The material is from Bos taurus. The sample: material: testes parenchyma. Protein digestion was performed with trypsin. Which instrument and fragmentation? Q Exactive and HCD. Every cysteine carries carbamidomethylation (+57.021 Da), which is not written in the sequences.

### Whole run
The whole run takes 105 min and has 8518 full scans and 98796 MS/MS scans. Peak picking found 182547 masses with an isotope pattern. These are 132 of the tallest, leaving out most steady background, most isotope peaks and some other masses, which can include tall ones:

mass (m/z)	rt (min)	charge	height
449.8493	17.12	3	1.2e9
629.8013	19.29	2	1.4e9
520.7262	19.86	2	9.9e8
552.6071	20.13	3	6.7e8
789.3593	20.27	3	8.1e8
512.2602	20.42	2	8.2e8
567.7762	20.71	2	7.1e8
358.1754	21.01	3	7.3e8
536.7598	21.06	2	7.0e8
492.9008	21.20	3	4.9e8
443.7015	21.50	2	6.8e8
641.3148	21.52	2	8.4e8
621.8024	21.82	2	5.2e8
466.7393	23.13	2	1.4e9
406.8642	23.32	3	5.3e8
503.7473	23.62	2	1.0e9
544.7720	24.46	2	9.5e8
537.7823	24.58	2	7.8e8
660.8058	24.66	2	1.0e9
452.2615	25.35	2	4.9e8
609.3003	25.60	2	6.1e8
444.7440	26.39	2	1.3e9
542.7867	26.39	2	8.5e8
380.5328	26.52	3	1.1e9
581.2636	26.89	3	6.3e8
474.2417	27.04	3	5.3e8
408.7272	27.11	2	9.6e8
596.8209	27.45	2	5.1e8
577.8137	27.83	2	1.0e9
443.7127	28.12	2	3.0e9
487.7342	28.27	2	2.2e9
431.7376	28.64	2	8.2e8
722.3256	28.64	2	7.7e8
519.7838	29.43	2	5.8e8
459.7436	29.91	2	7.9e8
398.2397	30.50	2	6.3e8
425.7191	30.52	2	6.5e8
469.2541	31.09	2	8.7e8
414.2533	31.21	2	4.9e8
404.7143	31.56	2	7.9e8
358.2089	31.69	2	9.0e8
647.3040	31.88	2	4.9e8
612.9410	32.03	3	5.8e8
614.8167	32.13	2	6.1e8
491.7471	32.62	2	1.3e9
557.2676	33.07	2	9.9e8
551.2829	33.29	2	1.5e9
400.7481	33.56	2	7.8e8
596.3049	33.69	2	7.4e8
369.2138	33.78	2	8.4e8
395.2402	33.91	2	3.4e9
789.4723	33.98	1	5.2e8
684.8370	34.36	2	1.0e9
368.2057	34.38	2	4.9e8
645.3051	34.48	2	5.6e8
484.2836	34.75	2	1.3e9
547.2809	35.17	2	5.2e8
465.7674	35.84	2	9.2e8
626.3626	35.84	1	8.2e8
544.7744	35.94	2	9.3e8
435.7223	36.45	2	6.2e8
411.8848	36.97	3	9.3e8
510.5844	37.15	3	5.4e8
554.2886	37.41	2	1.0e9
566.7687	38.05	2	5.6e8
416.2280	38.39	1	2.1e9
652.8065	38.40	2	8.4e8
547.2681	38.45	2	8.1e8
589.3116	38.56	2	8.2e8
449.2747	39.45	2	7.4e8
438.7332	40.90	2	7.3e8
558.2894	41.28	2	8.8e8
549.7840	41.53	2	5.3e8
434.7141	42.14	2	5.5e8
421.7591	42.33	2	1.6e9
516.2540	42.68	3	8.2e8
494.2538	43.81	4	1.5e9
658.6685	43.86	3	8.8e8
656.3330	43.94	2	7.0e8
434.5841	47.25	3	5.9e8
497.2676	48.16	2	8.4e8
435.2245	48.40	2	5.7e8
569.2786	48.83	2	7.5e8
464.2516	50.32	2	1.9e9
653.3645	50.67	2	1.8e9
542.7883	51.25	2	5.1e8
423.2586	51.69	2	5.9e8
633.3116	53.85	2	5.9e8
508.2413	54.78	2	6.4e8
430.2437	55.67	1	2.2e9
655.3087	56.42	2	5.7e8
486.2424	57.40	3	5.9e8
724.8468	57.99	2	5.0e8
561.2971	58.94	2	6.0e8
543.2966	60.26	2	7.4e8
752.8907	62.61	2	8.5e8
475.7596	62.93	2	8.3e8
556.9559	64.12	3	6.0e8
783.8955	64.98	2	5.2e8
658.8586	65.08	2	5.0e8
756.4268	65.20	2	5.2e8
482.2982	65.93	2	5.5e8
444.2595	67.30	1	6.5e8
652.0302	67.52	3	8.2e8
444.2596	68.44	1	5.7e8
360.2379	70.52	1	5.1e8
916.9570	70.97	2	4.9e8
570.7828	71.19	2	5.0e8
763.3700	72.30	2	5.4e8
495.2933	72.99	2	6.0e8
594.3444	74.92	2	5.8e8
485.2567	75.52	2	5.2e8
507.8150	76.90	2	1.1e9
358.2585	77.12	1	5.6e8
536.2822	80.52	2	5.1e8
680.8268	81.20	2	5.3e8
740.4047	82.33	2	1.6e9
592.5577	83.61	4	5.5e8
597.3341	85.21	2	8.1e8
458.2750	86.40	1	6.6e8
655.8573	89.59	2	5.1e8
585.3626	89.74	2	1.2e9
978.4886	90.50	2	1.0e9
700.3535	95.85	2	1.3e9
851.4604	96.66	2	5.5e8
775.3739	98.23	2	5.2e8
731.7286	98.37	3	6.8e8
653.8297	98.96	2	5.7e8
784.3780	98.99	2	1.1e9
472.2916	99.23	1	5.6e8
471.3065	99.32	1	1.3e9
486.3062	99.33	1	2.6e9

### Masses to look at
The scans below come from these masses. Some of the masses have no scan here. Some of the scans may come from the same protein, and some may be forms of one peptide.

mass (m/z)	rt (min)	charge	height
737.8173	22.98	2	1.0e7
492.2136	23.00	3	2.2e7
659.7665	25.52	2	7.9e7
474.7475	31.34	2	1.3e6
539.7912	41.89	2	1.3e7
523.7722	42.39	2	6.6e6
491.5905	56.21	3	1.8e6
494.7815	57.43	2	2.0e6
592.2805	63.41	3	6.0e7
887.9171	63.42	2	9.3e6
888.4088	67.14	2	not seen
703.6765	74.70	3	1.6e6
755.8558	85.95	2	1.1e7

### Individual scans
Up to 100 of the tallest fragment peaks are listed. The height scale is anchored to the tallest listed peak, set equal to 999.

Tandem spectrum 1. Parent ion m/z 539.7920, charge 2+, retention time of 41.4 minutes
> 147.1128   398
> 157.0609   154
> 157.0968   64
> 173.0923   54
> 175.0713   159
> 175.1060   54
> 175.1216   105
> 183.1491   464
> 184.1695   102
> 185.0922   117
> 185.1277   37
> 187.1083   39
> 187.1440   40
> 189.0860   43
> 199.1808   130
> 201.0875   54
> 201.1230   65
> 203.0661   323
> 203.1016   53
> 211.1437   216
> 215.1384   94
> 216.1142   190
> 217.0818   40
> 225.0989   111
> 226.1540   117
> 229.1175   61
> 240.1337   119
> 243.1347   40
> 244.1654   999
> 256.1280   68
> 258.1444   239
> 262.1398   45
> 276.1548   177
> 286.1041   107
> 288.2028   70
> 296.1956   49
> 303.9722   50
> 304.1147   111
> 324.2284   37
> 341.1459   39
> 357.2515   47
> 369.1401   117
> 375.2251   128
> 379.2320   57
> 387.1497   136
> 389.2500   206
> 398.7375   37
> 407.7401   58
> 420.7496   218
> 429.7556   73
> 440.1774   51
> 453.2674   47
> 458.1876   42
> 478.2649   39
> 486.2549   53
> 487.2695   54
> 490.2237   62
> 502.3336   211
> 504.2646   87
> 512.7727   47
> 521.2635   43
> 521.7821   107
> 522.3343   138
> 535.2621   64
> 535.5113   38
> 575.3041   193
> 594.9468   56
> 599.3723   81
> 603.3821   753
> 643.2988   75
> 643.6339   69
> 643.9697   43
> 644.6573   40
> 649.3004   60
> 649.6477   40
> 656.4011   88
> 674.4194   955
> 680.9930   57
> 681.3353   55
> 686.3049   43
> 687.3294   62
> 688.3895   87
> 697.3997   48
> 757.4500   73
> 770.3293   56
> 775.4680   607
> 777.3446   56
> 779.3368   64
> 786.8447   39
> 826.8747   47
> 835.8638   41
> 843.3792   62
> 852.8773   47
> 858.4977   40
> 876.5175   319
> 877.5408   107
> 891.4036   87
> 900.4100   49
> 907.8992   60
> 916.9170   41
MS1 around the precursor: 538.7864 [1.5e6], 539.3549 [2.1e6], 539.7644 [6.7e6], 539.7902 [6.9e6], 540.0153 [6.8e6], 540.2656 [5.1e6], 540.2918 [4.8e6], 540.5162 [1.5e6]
Peptide matches:
#1 SDTTATLTIR (99%)
Protein: Ig-like domain-containing protein (A0ABI0P7L9)
Assignments:
674.4194 → y(6)
603.3821 → y(5)
775.4680 → y(7)
203.0661 → b(2)
876.5175 → y(8)
502.3336 → y(4)
389.2500 → y(3)
175.0713 → a(2)
387.1497 → b(4)-H2O
304.1147 → b(3)
286.1041 → b(3)-H2O
175.1216 → y(1)
429.7556 → y(8)-H2O 2+
757.4500 → y(7)-H2O
288.2028 → y(2)
379.2320 → y(7)-H2O 2+
487.2695 → y(9)-H2O 2+
458.1876 → b(5)-H2O
858.4977 → y(8)-H2O

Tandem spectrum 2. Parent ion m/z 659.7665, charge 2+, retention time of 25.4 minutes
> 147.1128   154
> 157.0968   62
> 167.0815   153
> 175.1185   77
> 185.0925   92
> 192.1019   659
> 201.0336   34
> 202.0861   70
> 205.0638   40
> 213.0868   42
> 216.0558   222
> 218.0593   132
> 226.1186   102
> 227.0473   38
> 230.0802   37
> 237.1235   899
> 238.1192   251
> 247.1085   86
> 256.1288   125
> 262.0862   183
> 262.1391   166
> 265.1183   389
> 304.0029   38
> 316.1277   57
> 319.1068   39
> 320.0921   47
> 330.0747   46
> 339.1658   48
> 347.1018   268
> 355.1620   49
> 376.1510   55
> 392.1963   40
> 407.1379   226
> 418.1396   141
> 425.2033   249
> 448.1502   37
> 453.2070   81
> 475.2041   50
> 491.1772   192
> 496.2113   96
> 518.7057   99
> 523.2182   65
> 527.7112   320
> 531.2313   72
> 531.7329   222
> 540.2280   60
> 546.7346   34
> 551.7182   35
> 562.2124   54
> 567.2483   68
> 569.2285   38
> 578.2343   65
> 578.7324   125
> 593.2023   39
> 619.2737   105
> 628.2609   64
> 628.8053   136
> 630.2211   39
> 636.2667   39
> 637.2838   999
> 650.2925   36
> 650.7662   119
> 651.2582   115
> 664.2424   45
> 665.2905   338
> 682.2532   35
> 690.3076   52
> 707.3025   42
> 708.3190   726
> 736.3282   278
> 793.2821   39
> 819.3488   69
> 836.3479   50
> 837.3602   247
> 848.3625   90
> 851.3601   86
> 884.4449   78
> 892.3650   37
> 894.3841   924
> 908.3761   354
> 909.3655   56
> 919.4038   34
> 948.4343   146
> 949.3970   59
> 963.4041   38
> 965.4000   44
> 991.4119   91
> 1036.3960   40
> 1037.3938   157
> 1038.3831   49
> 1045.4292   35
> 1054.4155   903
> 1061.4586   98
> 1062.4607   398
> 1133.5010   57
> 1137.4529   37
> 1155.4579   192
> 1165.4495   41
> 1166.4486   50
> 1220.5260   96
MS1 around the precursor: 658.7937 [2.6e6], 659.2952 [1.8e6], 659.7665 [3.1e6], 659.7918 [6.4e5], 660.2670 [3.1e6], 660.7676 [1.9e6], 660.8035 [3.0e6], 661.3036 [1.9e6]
Peptide matches:
#1 YTCGEAPDYDK (99%)
Protein: Glutathione S-transferase (GSTM3, Q2KIV8)
Assignments:
637.2838 → y(5)
894.3841 → y(8)
1054.4155 → y(9)
237.1235 → a(2)
708.3190 → y(6)
265.1183 → b(2)
527.7112 → y(9) 2+
347.1018 → internal CGE
425.2033 → y(3)
837.3602 → y(7)
407.1379 → b(3)-H2O
1155.4579 → y(10)
491.1772 → internal PDYD
262.0862 → internal TC
262.1391 → y(2)
1037.3938 → y(9)-NH3
147.1128 → y(1)
418.1396 → internal CGEA
218.0593 → internal CG
650.7662 → precursor-H2O 2+
651.2582 → precursor-NH3 2+
619.2737 → y(5)-H2O
518.7057 → y(9)-H2O 2+
185.0925 → internal PD-CO
247.1085 → b(2)-H2O
819.3488 → y(7)-H2O
578.2343 → y(10) 2+
540.2280 → y(4)
376.1510 → internal PDY
690.3076 → y(6)-H2O
355.1620 → internal GEAP
664.2424 → b(6)-H2O
213.0868 → internal PD
1036.3960 → y(9)-H2O
593.2023 → b(5)-H2O
319.1068 → internal TCG
569.2285 → y(10)-H2O 2+
448.1502 → internal TCGE
1137.4529 → y(10)-H2O
682.2532 → b(6)

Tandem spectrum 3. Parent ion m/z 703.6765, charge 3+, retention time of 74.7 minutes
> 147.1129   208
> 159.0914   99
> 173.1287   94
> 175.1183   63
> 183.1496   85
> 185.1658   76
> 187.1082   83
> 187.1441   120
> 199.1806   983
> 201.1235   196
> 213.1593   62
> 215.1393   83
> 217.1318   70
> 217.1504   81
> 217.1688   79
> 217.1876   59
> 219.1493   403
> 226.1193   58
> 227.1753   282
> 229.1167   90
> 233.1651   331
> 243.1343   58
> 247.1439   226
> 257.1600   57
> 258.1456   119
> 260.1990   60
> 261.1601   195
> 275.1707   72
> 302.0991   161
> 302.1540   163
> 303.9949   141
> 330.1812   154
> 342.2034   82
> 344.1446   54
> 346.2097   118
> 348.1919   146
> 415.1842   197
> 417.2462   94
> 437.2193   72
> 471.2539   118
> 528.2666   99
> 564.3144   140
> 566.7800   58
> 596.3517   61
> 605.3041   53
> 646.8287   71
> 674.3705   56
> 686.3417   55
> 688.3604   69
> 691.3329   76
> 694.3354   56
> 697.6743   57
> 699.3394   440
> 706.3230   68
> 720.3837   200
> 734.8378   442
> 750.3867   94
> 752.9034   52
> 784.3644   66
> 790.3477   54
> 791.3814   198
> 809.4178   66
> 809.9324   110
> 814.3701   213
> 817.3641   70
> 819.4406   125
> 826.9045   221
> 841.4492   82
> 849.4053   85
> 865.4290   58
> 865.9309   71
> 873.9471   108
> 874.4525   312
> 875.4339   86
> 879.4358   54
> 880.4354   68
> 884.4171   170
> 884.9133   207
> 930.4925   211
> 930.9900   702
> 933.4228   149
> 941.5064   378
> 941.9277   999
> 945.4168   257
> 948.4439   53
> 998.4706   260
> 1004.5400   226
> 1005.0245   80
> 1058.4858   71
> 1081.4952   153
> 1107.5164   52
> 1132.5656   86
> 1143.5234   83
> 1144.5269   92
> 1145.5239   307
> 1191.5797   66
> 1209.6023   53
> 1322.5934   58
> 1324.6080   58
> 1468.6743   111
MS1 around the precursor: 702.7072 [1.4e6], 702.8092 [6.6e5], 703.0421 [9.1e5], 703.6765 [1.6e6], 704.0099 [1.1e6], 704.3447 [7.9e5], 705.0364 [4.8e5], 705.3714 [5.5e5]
Peptide matches:
#1 LLDDAISGDKSDEWFAAQK (99%)
Protein: Glyoxalase domain containing 4 (GLOD4, A0ABI0P357)
Assignments:
941.9277 → y(17) 2+
199.1806 → a(2)
734.8378 → y(13) 2+
227.1753 → b(2)
998.4706 → y(18) 2+
826.9045 → y(15) 2+
147.1129 → y(1)
884.9133 → y(16) 2+ 13C
791.3814 → y(14) 2+
415.1842 → internal LDDA
884.4171 → y(16) 2+
302.0991 → internal DDA
1081.4952 → y(9)
933.4228 → y(17)-NH3 2+
564.3144 → y(5)
258.1456 → y(2)-NH3
346.2097 → y(3)
1468.6743 → y(13)
528.2666 → b(5)
159.0914 → imm. W
417.2462 → y(4)
750.3867 → y(6)
342.2034 → b(3)
275.1707 → y(2)
1191.5797 → y(10)-H2O
1324.6080 → y(11)
257.1600 → y(2)-H2O
697.6743 → precursor-H2O 3+
344.1446 → internal LDD
879.4358 → y(7)
605.3041 → y(10) 2+
1209.6023 → y(10)

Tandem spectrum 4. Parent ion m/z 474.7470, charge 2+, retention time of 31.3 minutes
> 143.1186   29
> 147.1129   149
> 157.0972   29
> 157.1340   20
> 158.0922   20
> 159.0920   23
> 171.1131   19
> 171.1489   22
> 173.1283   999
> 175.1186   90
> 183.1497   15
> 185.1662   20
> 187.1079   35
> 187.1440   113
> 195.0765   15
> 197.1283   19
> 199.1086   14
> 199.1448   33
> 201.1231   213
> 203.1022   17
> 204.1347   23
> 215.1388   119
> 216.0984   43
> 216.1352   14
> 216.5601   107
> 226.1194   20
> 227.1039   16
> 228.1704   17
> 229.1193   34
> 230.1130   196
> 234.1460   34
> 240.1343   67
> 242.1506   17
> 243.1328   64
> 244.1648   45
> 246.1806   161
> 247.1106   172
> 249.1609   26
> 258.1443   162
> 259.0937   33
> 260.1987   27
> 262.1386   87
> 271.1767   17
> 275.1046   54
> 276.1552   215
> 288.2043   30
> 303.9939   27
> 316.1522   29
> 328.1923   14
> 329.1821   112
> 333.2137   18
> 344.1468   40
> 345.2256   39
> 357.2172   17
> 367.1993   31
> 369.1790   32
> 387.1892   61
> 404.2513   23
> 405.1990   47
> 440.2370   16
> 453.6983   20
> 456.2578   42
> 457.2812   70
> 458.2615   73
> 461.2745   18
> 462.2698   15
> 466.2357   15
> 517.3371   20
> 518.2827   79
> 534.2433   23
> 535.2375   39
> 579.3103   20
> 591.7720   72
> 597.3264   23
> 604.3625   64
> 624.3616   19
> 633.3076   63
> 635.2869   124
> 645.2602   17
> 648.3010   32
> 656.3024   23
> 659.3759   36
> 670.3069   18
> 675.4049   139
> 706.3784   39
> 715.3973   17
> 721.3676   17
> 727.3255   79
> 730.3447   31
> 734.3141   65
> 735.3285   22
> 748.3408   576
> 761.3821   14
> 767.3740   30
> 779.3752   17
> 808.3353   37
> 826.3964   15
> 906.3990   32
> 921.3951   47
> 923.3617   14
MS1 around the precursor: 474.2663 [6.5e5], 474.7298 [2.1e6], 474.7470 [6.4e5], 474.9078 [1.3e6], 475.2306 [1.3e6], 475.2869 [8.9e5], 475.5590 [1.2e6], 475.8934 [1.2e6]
Peptide matches:
#1 SLITEEEK (99%)
Protein: non-specific serine/threonine protein kinase (NEK1, A0AAA9TSB6)
Assignments:
173.1283 → a(2)
276.1552 → y(2)
201.1231 → b(2)
258.1443 → y(2)-H2O
147.1129 → y(1)
635.2869 → y(5)
387.1892 → y(3)-H2O
405.1990 → y(3)
534.2433 → y(4)
466.2357 → precursor-NH3 2+
Looks chimeric with: SIDDLEEK (2+, m/z 474.73): b(3) 316.1522, y(4) 518.2827, y(5) 633.3076, y(6) 748.3408

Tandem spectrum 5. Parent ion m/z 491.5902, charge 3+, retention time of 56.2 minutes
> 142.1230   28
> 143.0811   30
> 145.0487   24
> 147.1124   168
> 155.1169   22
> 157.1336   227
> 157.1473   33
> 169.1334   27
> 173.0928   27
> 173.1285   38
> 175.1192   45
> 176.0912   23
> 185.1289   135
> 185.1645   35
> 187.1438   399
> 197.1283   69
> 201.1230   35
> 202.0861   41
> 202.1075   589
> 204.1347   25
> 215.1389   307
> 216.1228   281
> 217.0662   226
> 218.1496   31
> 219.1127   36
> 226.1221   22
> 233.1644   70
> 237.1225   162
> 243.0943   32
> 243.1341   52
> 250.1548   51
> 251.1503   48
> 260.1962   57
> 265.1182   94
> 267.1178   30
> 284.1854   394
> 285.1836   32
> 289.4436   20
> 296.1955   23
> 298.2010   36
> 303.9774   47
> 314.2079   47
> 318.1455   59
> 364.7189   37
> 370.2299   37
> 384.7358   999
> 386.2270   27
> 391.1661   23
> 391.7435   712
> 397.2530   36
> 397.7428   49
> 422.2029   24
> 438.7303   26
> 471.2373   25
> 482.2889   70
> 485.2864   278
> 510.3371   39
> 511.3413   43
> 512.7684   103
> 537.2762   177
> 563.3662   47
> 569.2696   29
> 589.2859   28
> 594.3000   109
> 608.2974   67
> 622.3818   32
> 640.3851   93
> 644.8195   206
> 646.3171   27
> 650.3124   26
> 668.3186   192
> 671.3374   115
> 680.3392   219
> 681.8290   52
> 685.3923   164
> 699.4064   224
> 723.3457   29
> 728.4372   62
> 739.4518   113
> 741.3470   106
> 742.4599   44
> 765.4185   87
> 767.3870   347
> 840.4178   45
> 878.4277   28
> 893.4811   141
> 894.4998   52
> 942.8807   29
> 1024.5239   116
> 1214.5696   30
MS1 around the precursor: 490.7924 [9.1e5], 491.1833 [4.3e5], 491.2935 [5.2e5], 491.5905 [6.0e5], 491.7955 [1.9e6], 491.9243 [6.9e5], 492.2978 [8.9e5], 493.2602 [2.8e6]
Peptide matches:
#1 IATYMQSDRFLK (99%)
Protein: Glutathione S-transferase (GSTM3, Q2KIV8)
Assignments:
157.1336 → a(2)
680.3392 → y(11) 2+
644.8195 → y(10) 2+
147.1124 → y(1)
893.4811 → y(7)
185.1289 → b(2)
1024.5239 → y(8)
671.3374 → y(11)-H2O 2+
594.3000 → y(9) 2+
512.7684 → y(8) 2+
765.4185 → y(6)
260.1962 → y(2)
563.3662 → y(4)
438.7303 → y(7)-NH3 2+
204.1347 → y(3) 2+

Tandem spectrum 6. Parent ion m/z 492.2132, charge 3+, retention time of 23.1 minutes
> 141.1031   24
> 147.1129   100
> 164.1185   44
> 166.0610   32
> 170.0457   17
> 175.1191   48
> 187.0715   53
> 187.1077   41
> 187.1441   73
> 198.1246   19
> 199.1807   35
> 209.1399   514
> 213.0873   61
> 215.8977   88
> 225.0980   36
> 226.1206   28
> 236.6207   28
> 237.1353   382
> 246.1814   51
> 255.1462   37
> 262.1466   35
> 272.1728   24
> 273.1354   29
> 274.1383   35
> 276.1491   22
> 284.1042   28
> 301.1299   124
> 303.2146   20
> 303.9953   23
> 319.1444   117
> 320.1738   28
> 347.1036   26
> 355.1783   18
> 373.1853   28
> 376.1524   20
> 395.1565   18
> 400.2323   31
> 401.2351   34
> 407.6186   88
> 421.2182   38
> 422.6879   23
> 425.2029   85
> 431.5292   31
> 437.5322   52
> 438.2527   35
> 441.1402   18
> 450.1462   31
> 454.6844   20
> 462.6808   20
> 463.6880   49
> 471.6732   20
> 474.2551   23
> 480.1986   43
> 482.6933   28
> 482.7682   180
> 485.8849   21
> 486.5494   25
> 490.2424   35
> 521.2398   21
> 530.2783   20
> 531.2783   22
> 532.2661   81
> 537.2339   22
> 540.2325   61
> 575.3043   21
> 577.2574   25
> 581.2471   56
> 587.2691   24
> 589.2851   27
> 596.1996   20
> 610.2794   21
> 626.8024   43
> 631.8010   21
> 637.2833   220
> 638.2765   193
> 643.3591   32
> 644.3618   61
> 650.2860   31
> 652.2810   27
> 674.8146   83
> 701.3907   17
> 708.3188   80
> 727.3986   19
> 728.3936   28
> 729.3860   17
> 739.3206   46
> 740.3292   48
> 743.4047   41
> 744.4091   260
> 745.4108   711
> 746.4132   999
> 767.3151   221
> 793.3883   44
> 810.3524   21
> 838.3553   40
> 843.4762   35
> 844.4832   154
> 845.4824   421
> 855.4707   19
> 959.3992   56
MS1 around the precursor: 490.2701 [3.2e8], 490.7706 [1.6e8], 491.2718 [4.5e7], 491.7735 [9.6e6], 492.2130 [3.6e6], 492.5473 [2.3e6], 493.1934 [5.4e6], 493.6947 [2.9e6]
Compared with scan 2, this peptide measures about 156.10 Da heavier. Recurring here: scan 2's y(1), y(3), y(4), y(5) and y(6). Shifted by that mass: scan 2's b(2) to 421.2182 (b(3) here), b(6) to 838.3553 (b(7) here).
Peptide matches:
#1 RYTCGEAPDYDK (99%)
Protein: Glutathione S-transferase (GSTM3, Q2KIV8)
Assignments:
767.3151 → b(6)
637.2833 → y(5)
638.2765 → b(5)
319.1444 → y(5) 2+
147.1129 → y(1)
425.2029 → y(3)
708.3188 → y(6)
540.2325 → y(4)
581.2471 → b(4)
739.3206 → a(6)
838.3553 → b(7)
421.2182 → b(3)
320.1738 → b(2)
610.2794 → a(5)
810.3524 → a(7)

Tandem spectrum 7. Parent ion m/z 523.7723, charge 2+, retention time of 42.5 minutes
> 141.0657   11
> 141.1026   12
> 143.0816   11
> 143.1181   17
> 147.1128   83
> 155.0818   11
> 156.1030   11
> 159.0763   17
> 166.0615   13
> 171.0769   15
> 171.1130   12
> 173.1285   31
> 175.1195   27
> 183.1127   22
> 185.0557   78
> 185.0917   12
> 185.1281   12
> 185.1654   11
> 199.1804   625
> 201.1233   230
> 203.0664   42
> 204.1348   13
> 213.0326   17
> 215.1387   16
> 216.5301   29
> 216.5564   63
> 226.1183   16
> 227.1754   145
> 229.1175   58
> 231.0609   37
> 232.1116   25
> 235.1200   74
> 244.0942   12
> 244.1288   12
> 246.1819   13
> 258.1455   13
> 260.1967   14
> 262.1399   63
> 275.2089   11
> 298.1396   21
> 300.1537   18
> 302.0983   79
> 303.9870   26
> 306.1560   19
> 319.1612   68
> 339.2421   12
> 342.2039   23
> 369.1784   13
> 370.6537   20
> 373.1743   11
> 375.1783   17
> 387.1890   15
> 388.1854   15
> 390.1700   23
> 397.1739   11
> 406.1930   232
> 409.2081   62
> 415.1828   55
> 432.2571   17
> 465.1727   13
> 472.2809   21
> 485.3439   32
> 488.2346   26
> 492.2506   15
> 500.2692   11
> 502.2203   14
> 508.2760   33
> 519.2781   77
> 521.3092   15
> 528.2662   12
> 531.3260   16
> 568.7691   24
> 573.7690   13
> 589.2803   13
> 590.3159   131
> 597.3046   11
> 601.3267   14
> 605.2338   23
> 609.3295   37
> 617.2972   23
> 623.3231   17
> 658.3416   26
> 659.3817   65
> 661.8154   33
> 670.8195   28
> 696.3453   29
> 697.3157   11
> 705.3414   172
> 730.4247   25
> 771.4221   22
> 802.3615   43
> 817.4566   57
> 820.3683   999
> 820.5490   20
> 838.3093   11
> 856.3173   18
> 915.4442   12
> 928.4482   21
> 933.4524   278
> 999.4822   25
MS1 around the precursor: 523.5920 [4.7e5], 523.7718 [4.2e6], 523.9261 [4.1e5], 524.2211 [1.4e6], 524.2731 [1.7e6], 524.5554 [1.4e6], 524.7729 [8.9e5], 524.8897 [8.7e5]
Relative to scan 3, the neutral mass is about 1062.48 Da lighter. Recurring here: scan 3's b(2), b(3), b(5) and y(1). Shifted by that mass: that scan's y(13) to 406.1930 (y(4) here).
Peptide matches:
#1 LLDDAISGDK (99%)
Protein: Glyoxalase domain containing 4 (GLOD4, A0ABI0P357)
Assignments:
820.3683 → y(8)
199.1804 → a(2)
933.4524 → y(9)
406.1930 → y(4)
201.1233 → internal IS
705.3414 → y(7)
227.1754 → b(2)
590.3159 → y(6)
147.1128 → y(1)
302.0983 → internal DDA
519.2781 → y(5)
319.1612 → y(3)
262.1399 → y(2)
415.1828 → internal LDDA
802.3615 → y(8)-H2O
203.0664 → internal DD-CO
231.0609 → internal DD
173.1285 → internal IS-CO
342.2039 → b(3)
183.1127 → internal IS-H2O
300.1537 → internal DAI
388.1854 → y(4)-H2O
258.1455 → internal ISG
528.2662 → b(5)
185.1281 → internal AI
915.4442 → y(9)-H2O
244.1288 → y(2)-H2O
500.2692 → a(5)
373.1743 → internal ISGD
Looks chimeric with: DLSAGAVSAVR (2+, m/z 523.29): y(1) 175.1195, b(2) 229.1175, b(4) 387.1890, y(4) 432.2571, y(5) 531.3260, y(7) 659.3817, y(8) 730.4247, y(9) 817.4566

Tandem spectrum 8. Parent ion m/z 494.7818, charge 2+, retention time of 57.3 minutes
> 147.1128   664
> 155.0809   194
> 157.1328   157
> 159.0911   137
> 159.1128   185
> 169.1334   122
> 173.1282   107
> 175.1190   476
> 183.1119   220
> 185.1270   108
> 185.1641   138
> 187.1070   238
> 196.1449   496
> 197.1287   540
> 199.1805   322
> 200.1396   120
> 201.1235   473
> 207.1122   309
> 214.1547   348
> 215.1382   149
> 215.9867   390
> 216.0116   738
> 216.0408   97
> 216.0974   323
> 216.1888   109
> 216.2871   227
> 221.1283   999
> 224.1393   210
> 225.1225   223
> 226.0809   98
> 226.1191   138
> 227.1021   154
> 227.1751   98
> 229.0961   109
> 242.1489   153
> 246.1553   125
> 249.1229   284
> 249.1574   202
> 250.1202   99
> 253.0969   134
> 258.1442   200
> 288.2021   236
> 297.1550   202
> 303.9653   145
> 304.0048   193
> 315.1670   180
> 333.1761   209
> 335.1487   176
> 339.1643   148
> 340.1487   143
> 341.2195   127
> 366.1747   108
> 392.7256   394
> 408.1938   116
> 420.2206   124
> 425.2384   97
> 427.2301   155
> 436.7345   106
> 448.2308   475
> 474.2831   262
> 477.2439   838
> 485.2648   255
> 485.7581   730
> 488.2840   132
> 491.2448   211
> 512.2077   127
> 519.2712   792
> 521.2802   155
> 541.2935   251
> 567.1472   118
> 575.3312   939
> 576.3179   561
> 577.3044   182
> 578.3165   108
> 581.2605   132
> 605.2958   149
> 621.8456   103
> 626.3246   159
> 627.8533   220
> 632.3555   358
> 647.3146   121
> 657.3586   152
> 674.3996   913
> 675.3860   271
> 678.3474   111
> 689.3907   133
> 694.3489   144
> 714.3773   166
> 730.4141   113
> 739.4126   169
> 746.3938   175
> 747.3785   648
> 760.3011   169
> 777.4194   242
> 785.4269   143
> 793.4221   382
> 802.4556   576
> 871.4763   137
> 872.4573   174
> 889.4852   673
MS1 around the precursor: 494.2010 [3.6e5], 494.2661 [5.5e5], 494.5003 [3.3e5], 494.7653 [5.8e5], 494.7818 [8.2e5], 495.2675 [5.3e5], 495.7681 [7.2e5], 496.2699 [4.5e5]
Peptide matches:
#1 VSQVTWLR (99%)
Protein: Nectin cell adhesion molecule 2 (NECTIN2, A0A3Q1MRJ9)
Assignments:
575.3312 → y(4)
674.3996 → y(5)
889.4852 → y(7)
802.4556 → y(6)
175.1190 → y(1)
392.7256 → y(6)-H2O 2+
474.2831 → y(3)
187.1070 → b(2)
288.2021 → y(2)
297.1550 → b(3)-H2O
159.1128 → a(2)
315.1670 → b(3)
872.4573 → y(7)-NH3
785.4269 → y(6)-NH3
159.0911 → imm. W
871.4763 → y(7)-H2O
436.7345 → y(7)-NH3 2+
Looks chimeric with: SQIHDIVLVGGSTR (3+, m/z 494.61): b(2) 216.0974, y(4) 420.2206, y(5) 477.2439, y(7) 689.3907, b(6) 694.3489, b(7) 793.4221

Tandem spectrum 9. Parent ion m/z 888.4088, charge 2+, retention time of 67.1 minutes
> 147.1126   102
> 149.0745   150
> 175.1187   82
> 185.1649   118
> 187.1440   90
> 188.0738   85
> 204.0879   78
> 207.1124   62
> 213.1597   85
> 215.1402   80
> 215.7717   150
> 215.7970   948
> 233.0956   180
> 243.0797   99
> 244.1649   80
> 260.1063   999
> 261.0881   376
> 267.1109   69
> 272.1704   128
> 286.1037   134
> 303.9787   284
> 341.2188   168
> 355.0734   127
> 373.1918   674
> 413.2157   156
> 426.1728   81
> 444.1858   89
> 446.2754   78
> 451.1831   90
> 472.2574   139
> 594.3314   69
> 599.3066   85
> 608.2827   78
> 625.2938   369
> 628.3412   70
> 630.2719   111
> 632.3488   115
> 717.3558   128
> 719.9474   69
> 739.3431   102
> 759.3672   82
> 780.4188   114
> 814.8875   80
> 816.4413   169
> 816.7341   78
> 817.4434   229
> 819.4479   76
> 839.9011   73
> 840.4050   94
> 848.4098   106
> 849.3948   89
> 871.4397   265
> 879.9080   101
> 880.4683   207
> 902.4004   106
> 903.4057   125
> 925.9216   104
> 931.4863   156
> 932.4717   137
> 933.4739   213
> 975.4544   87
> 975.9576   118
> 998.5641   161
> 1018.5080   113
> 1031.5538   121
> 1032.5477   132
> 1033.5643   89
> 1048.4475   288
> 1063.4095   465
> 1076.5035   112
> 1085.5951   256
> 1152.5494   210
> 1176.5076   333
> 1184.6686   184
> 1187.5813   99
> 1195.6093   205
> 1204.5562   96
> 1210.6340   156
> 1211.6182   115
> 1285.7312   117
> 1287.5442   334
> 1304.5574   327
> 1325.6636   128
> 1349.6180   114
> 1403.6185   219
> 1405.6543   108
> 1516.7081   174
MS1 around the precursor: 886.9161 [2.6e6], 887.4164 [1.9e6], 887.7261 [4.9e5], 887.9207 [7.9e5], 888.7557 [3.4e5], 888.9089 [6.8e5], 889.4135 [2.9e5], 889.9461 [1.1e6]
Peptide matches:
#1 MQLVQLCYN(deam)PDHEK (85%)
Protein: Glutathione S-transferase (GSTM3, Q2KIV8)
Assignments:
260.1063 → b(2)
373.1918 → b(3)
1063.4095 → y(8)
625.2938 → y(5)
1287.5442 → y(10)-NH3
1176.5076 → y(9)
1304.5574 → y(10)
1403.6185 → y(11)
1516.7081 → y(12)
341.2188 → internal QLV
413.2157 → y(3)
472.2574 → b(4)
147.1126 → y(1)
879.9080 → precursor-NH3 2+
243.0797 → b(2)-NH3

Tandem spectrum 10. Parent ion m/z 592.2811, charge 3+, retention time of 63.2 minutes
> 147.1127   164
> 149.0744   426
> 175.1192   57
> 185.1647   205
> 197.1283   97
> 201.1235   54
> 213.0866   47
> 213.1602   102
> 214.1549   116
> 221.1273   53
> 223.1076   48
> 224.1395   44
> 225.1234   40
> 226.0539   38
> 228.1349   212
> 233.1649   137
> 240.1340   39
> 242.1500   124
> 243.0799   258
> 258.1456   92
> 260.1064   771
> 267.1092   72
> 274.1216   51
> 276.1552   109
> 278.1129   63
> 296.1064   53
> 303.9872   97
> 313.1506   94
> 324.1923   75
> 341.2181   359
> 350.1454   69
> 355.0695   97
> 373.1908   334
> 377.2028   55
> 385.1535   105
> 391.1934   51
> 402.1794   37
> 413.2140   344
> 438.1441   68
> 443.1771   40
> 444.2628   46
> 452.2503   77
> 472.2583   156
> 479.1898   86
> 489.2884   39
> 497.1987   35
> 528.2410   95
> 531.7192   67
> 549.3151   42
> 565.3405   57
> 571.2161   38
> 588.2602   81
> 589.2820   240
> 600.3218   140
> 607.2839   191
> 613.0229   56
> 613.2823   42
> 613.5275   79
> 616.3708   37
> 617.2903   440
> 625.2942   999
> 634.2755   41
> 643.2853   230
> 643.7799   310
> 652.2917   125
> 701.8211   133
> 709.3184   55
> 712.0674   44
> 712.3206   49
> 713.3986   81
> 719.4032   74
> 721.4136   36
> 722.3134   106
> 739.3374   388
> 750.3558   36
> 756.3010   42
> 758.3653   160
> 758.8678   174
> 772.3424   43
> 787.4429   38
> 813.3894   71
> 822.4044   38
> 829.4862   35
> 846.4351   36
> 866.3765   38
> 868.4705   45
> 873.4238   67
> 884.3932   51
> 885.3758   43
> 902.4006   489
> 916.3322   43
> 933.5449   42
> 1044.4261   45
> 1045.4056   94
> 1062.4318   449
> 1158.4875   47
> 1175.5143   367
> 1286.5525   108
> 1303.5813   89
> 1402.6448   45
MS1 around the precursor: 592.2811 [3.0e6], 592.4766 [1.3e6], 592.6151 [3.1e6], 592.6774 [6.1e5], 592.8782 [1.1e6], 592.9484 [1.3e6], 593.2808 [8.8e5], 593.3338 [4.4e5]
Relative to scan 9, the neutral mass is about 0.98 Da lighter. The peaks in common include that scan's b(2), b(3), b(4), y(1), y(3) and y(5). Shifted by that mass: that scan's y(8) to 1062.4318, y(9) to 1175.5143, y(10) to 1303.5813, y(11) to 1402.6448.
Peptide matches:
#1 MQLVQLCYNPDHEK (99%)
Protein: Glutathione S-transferase (GSTM3, Q2KIV8)
Assignments:
625.2942 → y(5)
260.1064 → b(2)
902.4006 → y(7)
1062.4318 → y(8)
739.3374 → y(6)
1175.5143 → y(9)
341.2181 → internal QLV
413.2140 → y(3)
373.1908 → b(3)
643.7799 → y(10)-NH3 2+
243.0799 → b(2)-NH3
643.2853 → y(10)-H2O 2+
228.1349 → internal VQ
185.1647 → internal LV-CO
607.2839 → y(5)-H2O
758.8678 → y(12) 2+ 13C
147.1127 → y(1)
758.3653 → y(12) 2+
472.2583 → b(4)
600.3218 → b(5)
701.8211 → y(11) 2+
652.2917 → y(10) 2+
242.1500 → internal QL
214.1549 → internal QL-CO
276.1552 → y(2)
1286.5525 → y(10)-NH3
722.3134 → y(6)-NH3
213.1602 → internal LV
528.2410 → y(4)
1045.4056 → y(8)-NH3
313.1506 → y(5) 2+
258.1456 → y(2)-H2O
1303.5813 → y(10)
479.1898 → internal PDHE
588.2602 → y(9) 2+
713.3986 → b(6)
267.1092 → internal HE
813.3894 → y(13)-H2O 2+
350.1454 → internal PDH
438.1441 → internal CYN
873.4238 → b(7)
531.7192 → y(8) 2+
278.1129 → internal YN
884.3932 → y(7)-H2O
274.1216 → internal LC
213.0866 → internal PD
1158.4875 → y(9)-NH3
444.2628 → a(4)
1044.4261 → y(8)-H2O
1402.6448 → y(11)
885.3758 → y(7)-NH3
402.1794 → internal QLC

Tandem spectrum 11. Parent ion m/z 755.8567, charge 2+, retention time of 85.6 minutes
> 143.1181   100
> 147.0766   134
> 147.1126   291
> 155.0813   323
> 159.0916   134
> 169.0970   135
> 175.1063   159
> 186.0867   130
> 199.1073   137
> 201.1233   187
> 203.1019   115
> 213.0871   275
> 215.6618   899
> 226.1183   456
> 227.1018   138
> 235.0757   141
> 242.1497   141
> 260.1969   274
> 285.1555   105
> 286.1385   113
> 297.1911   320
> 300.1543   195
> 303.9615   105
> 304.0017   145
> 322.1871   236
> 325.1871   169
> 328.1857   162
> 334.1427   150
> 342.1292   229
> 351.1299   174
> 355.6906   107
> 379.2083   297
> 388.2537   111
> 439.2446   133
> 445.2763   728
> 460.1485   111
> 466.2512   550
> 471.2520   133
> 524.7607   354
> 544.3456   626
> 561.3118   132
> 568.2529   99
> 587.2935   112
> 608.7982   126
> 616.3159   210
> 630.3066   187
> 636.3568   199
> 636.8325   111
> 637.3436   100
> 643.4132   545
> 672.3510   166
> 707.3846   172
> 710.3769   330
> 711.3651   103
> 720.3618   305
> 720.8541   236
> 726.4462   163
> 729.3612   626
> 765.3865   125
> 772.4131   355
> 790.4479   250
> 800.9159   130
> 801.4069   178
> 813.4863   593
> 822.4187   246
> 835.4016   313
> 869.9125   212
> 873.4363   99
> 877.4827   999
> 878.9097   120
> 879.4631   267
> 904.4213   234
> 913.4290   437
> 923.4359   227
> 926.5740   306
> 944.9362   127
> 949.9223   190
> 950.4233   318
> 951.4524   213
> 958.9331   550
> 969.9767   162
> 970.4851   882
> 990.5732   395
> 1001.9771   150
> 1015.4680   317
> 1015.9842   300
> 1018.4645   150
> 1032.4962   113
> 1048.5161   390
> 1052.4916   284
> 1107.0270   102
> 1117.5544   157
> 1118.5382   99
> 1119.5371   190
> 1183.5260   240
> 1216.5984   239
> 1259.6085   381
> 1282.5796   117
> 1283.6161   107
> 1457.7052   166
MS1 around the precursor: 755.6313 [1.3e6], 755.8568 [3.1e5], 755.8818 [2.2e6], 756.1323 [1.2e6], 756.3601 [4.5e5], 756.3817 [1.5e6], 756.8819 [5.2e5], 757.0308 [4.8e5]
Peptide matches:
#1 VDIMENQIMDFR (90%)
Protein: Glutathione S-transferase (GSTM3, Q2KIV8)
Assignments:
1052.4916 → y(8)
1183.5260 → y(9)
322.1871 → y(2)
923.4359 → y(7)
328.1857 → b(3)
568.2529 → y(4)
Looks chimeric with: IQHSITAQDHQPTPDSCIISM(ox)VVGQLK (4+, m/z 755.63): y(1) 147.1126, b(2) 242.1497, y(2) 260.1969, b(3) 379.2083, y(3) 388.2537, y(4) 445.2763, y(5) 544.3456, y(6) 643.4132, y(7) 790.4479, y(8) 877.4827, b(8) 879.4631, b(11) 1259.6085, b(13) 1457.7052

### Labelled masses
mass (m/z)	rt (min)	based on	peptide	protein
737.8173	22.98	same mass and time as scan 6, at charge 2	RYTCGEAPDYDK	GSTM3
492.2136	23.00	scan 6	RYTCGEAPDYDK	GSTM3
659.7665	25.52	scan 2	YTCGEAPDYDK	GSTM3
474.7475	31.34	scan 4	SLITEEEK	NEK1
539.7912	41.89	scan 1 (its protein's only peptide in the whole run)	SDTTATLTIR	Ig-like domain-containing protein (A0ABI0P7L9) (rests on one peptide)
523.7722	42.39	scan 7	LLDDAISGDK	GLOD4
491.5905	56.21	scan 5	IATYMQSDRFLK	GSTM3
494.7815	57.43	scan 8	VSQVTWLR	NECTIN2
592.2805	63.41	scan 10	MQLVQLCYNPDHEK	GSTM3
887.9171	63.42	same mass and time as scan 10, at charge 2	MQLVQLCYNPDHEK	GSTM3
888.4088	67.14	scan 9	MQLVQLCYN(deam)PDHEK	GSTM3
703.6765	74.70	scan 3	LLDDAISGDKSDEWFAAQK	GLOD4
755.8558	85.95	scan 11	VDIMENQIMDFR	GSTM3

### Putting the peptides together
- Scans 2, 5, 6, 9, 10 and 11: 5 peptides of Glutathione S-transferase (GSTM3, Q2KIV8). These scans cover residues 36-47, 101-126 and 198-209 of its 225 residues.
- Scans 3 and 7: 2 peptides of Glyoxalase domain containing 4 (GLOD4, A0ABI0P357). These scans cover residues 311-329 of its 335 residues.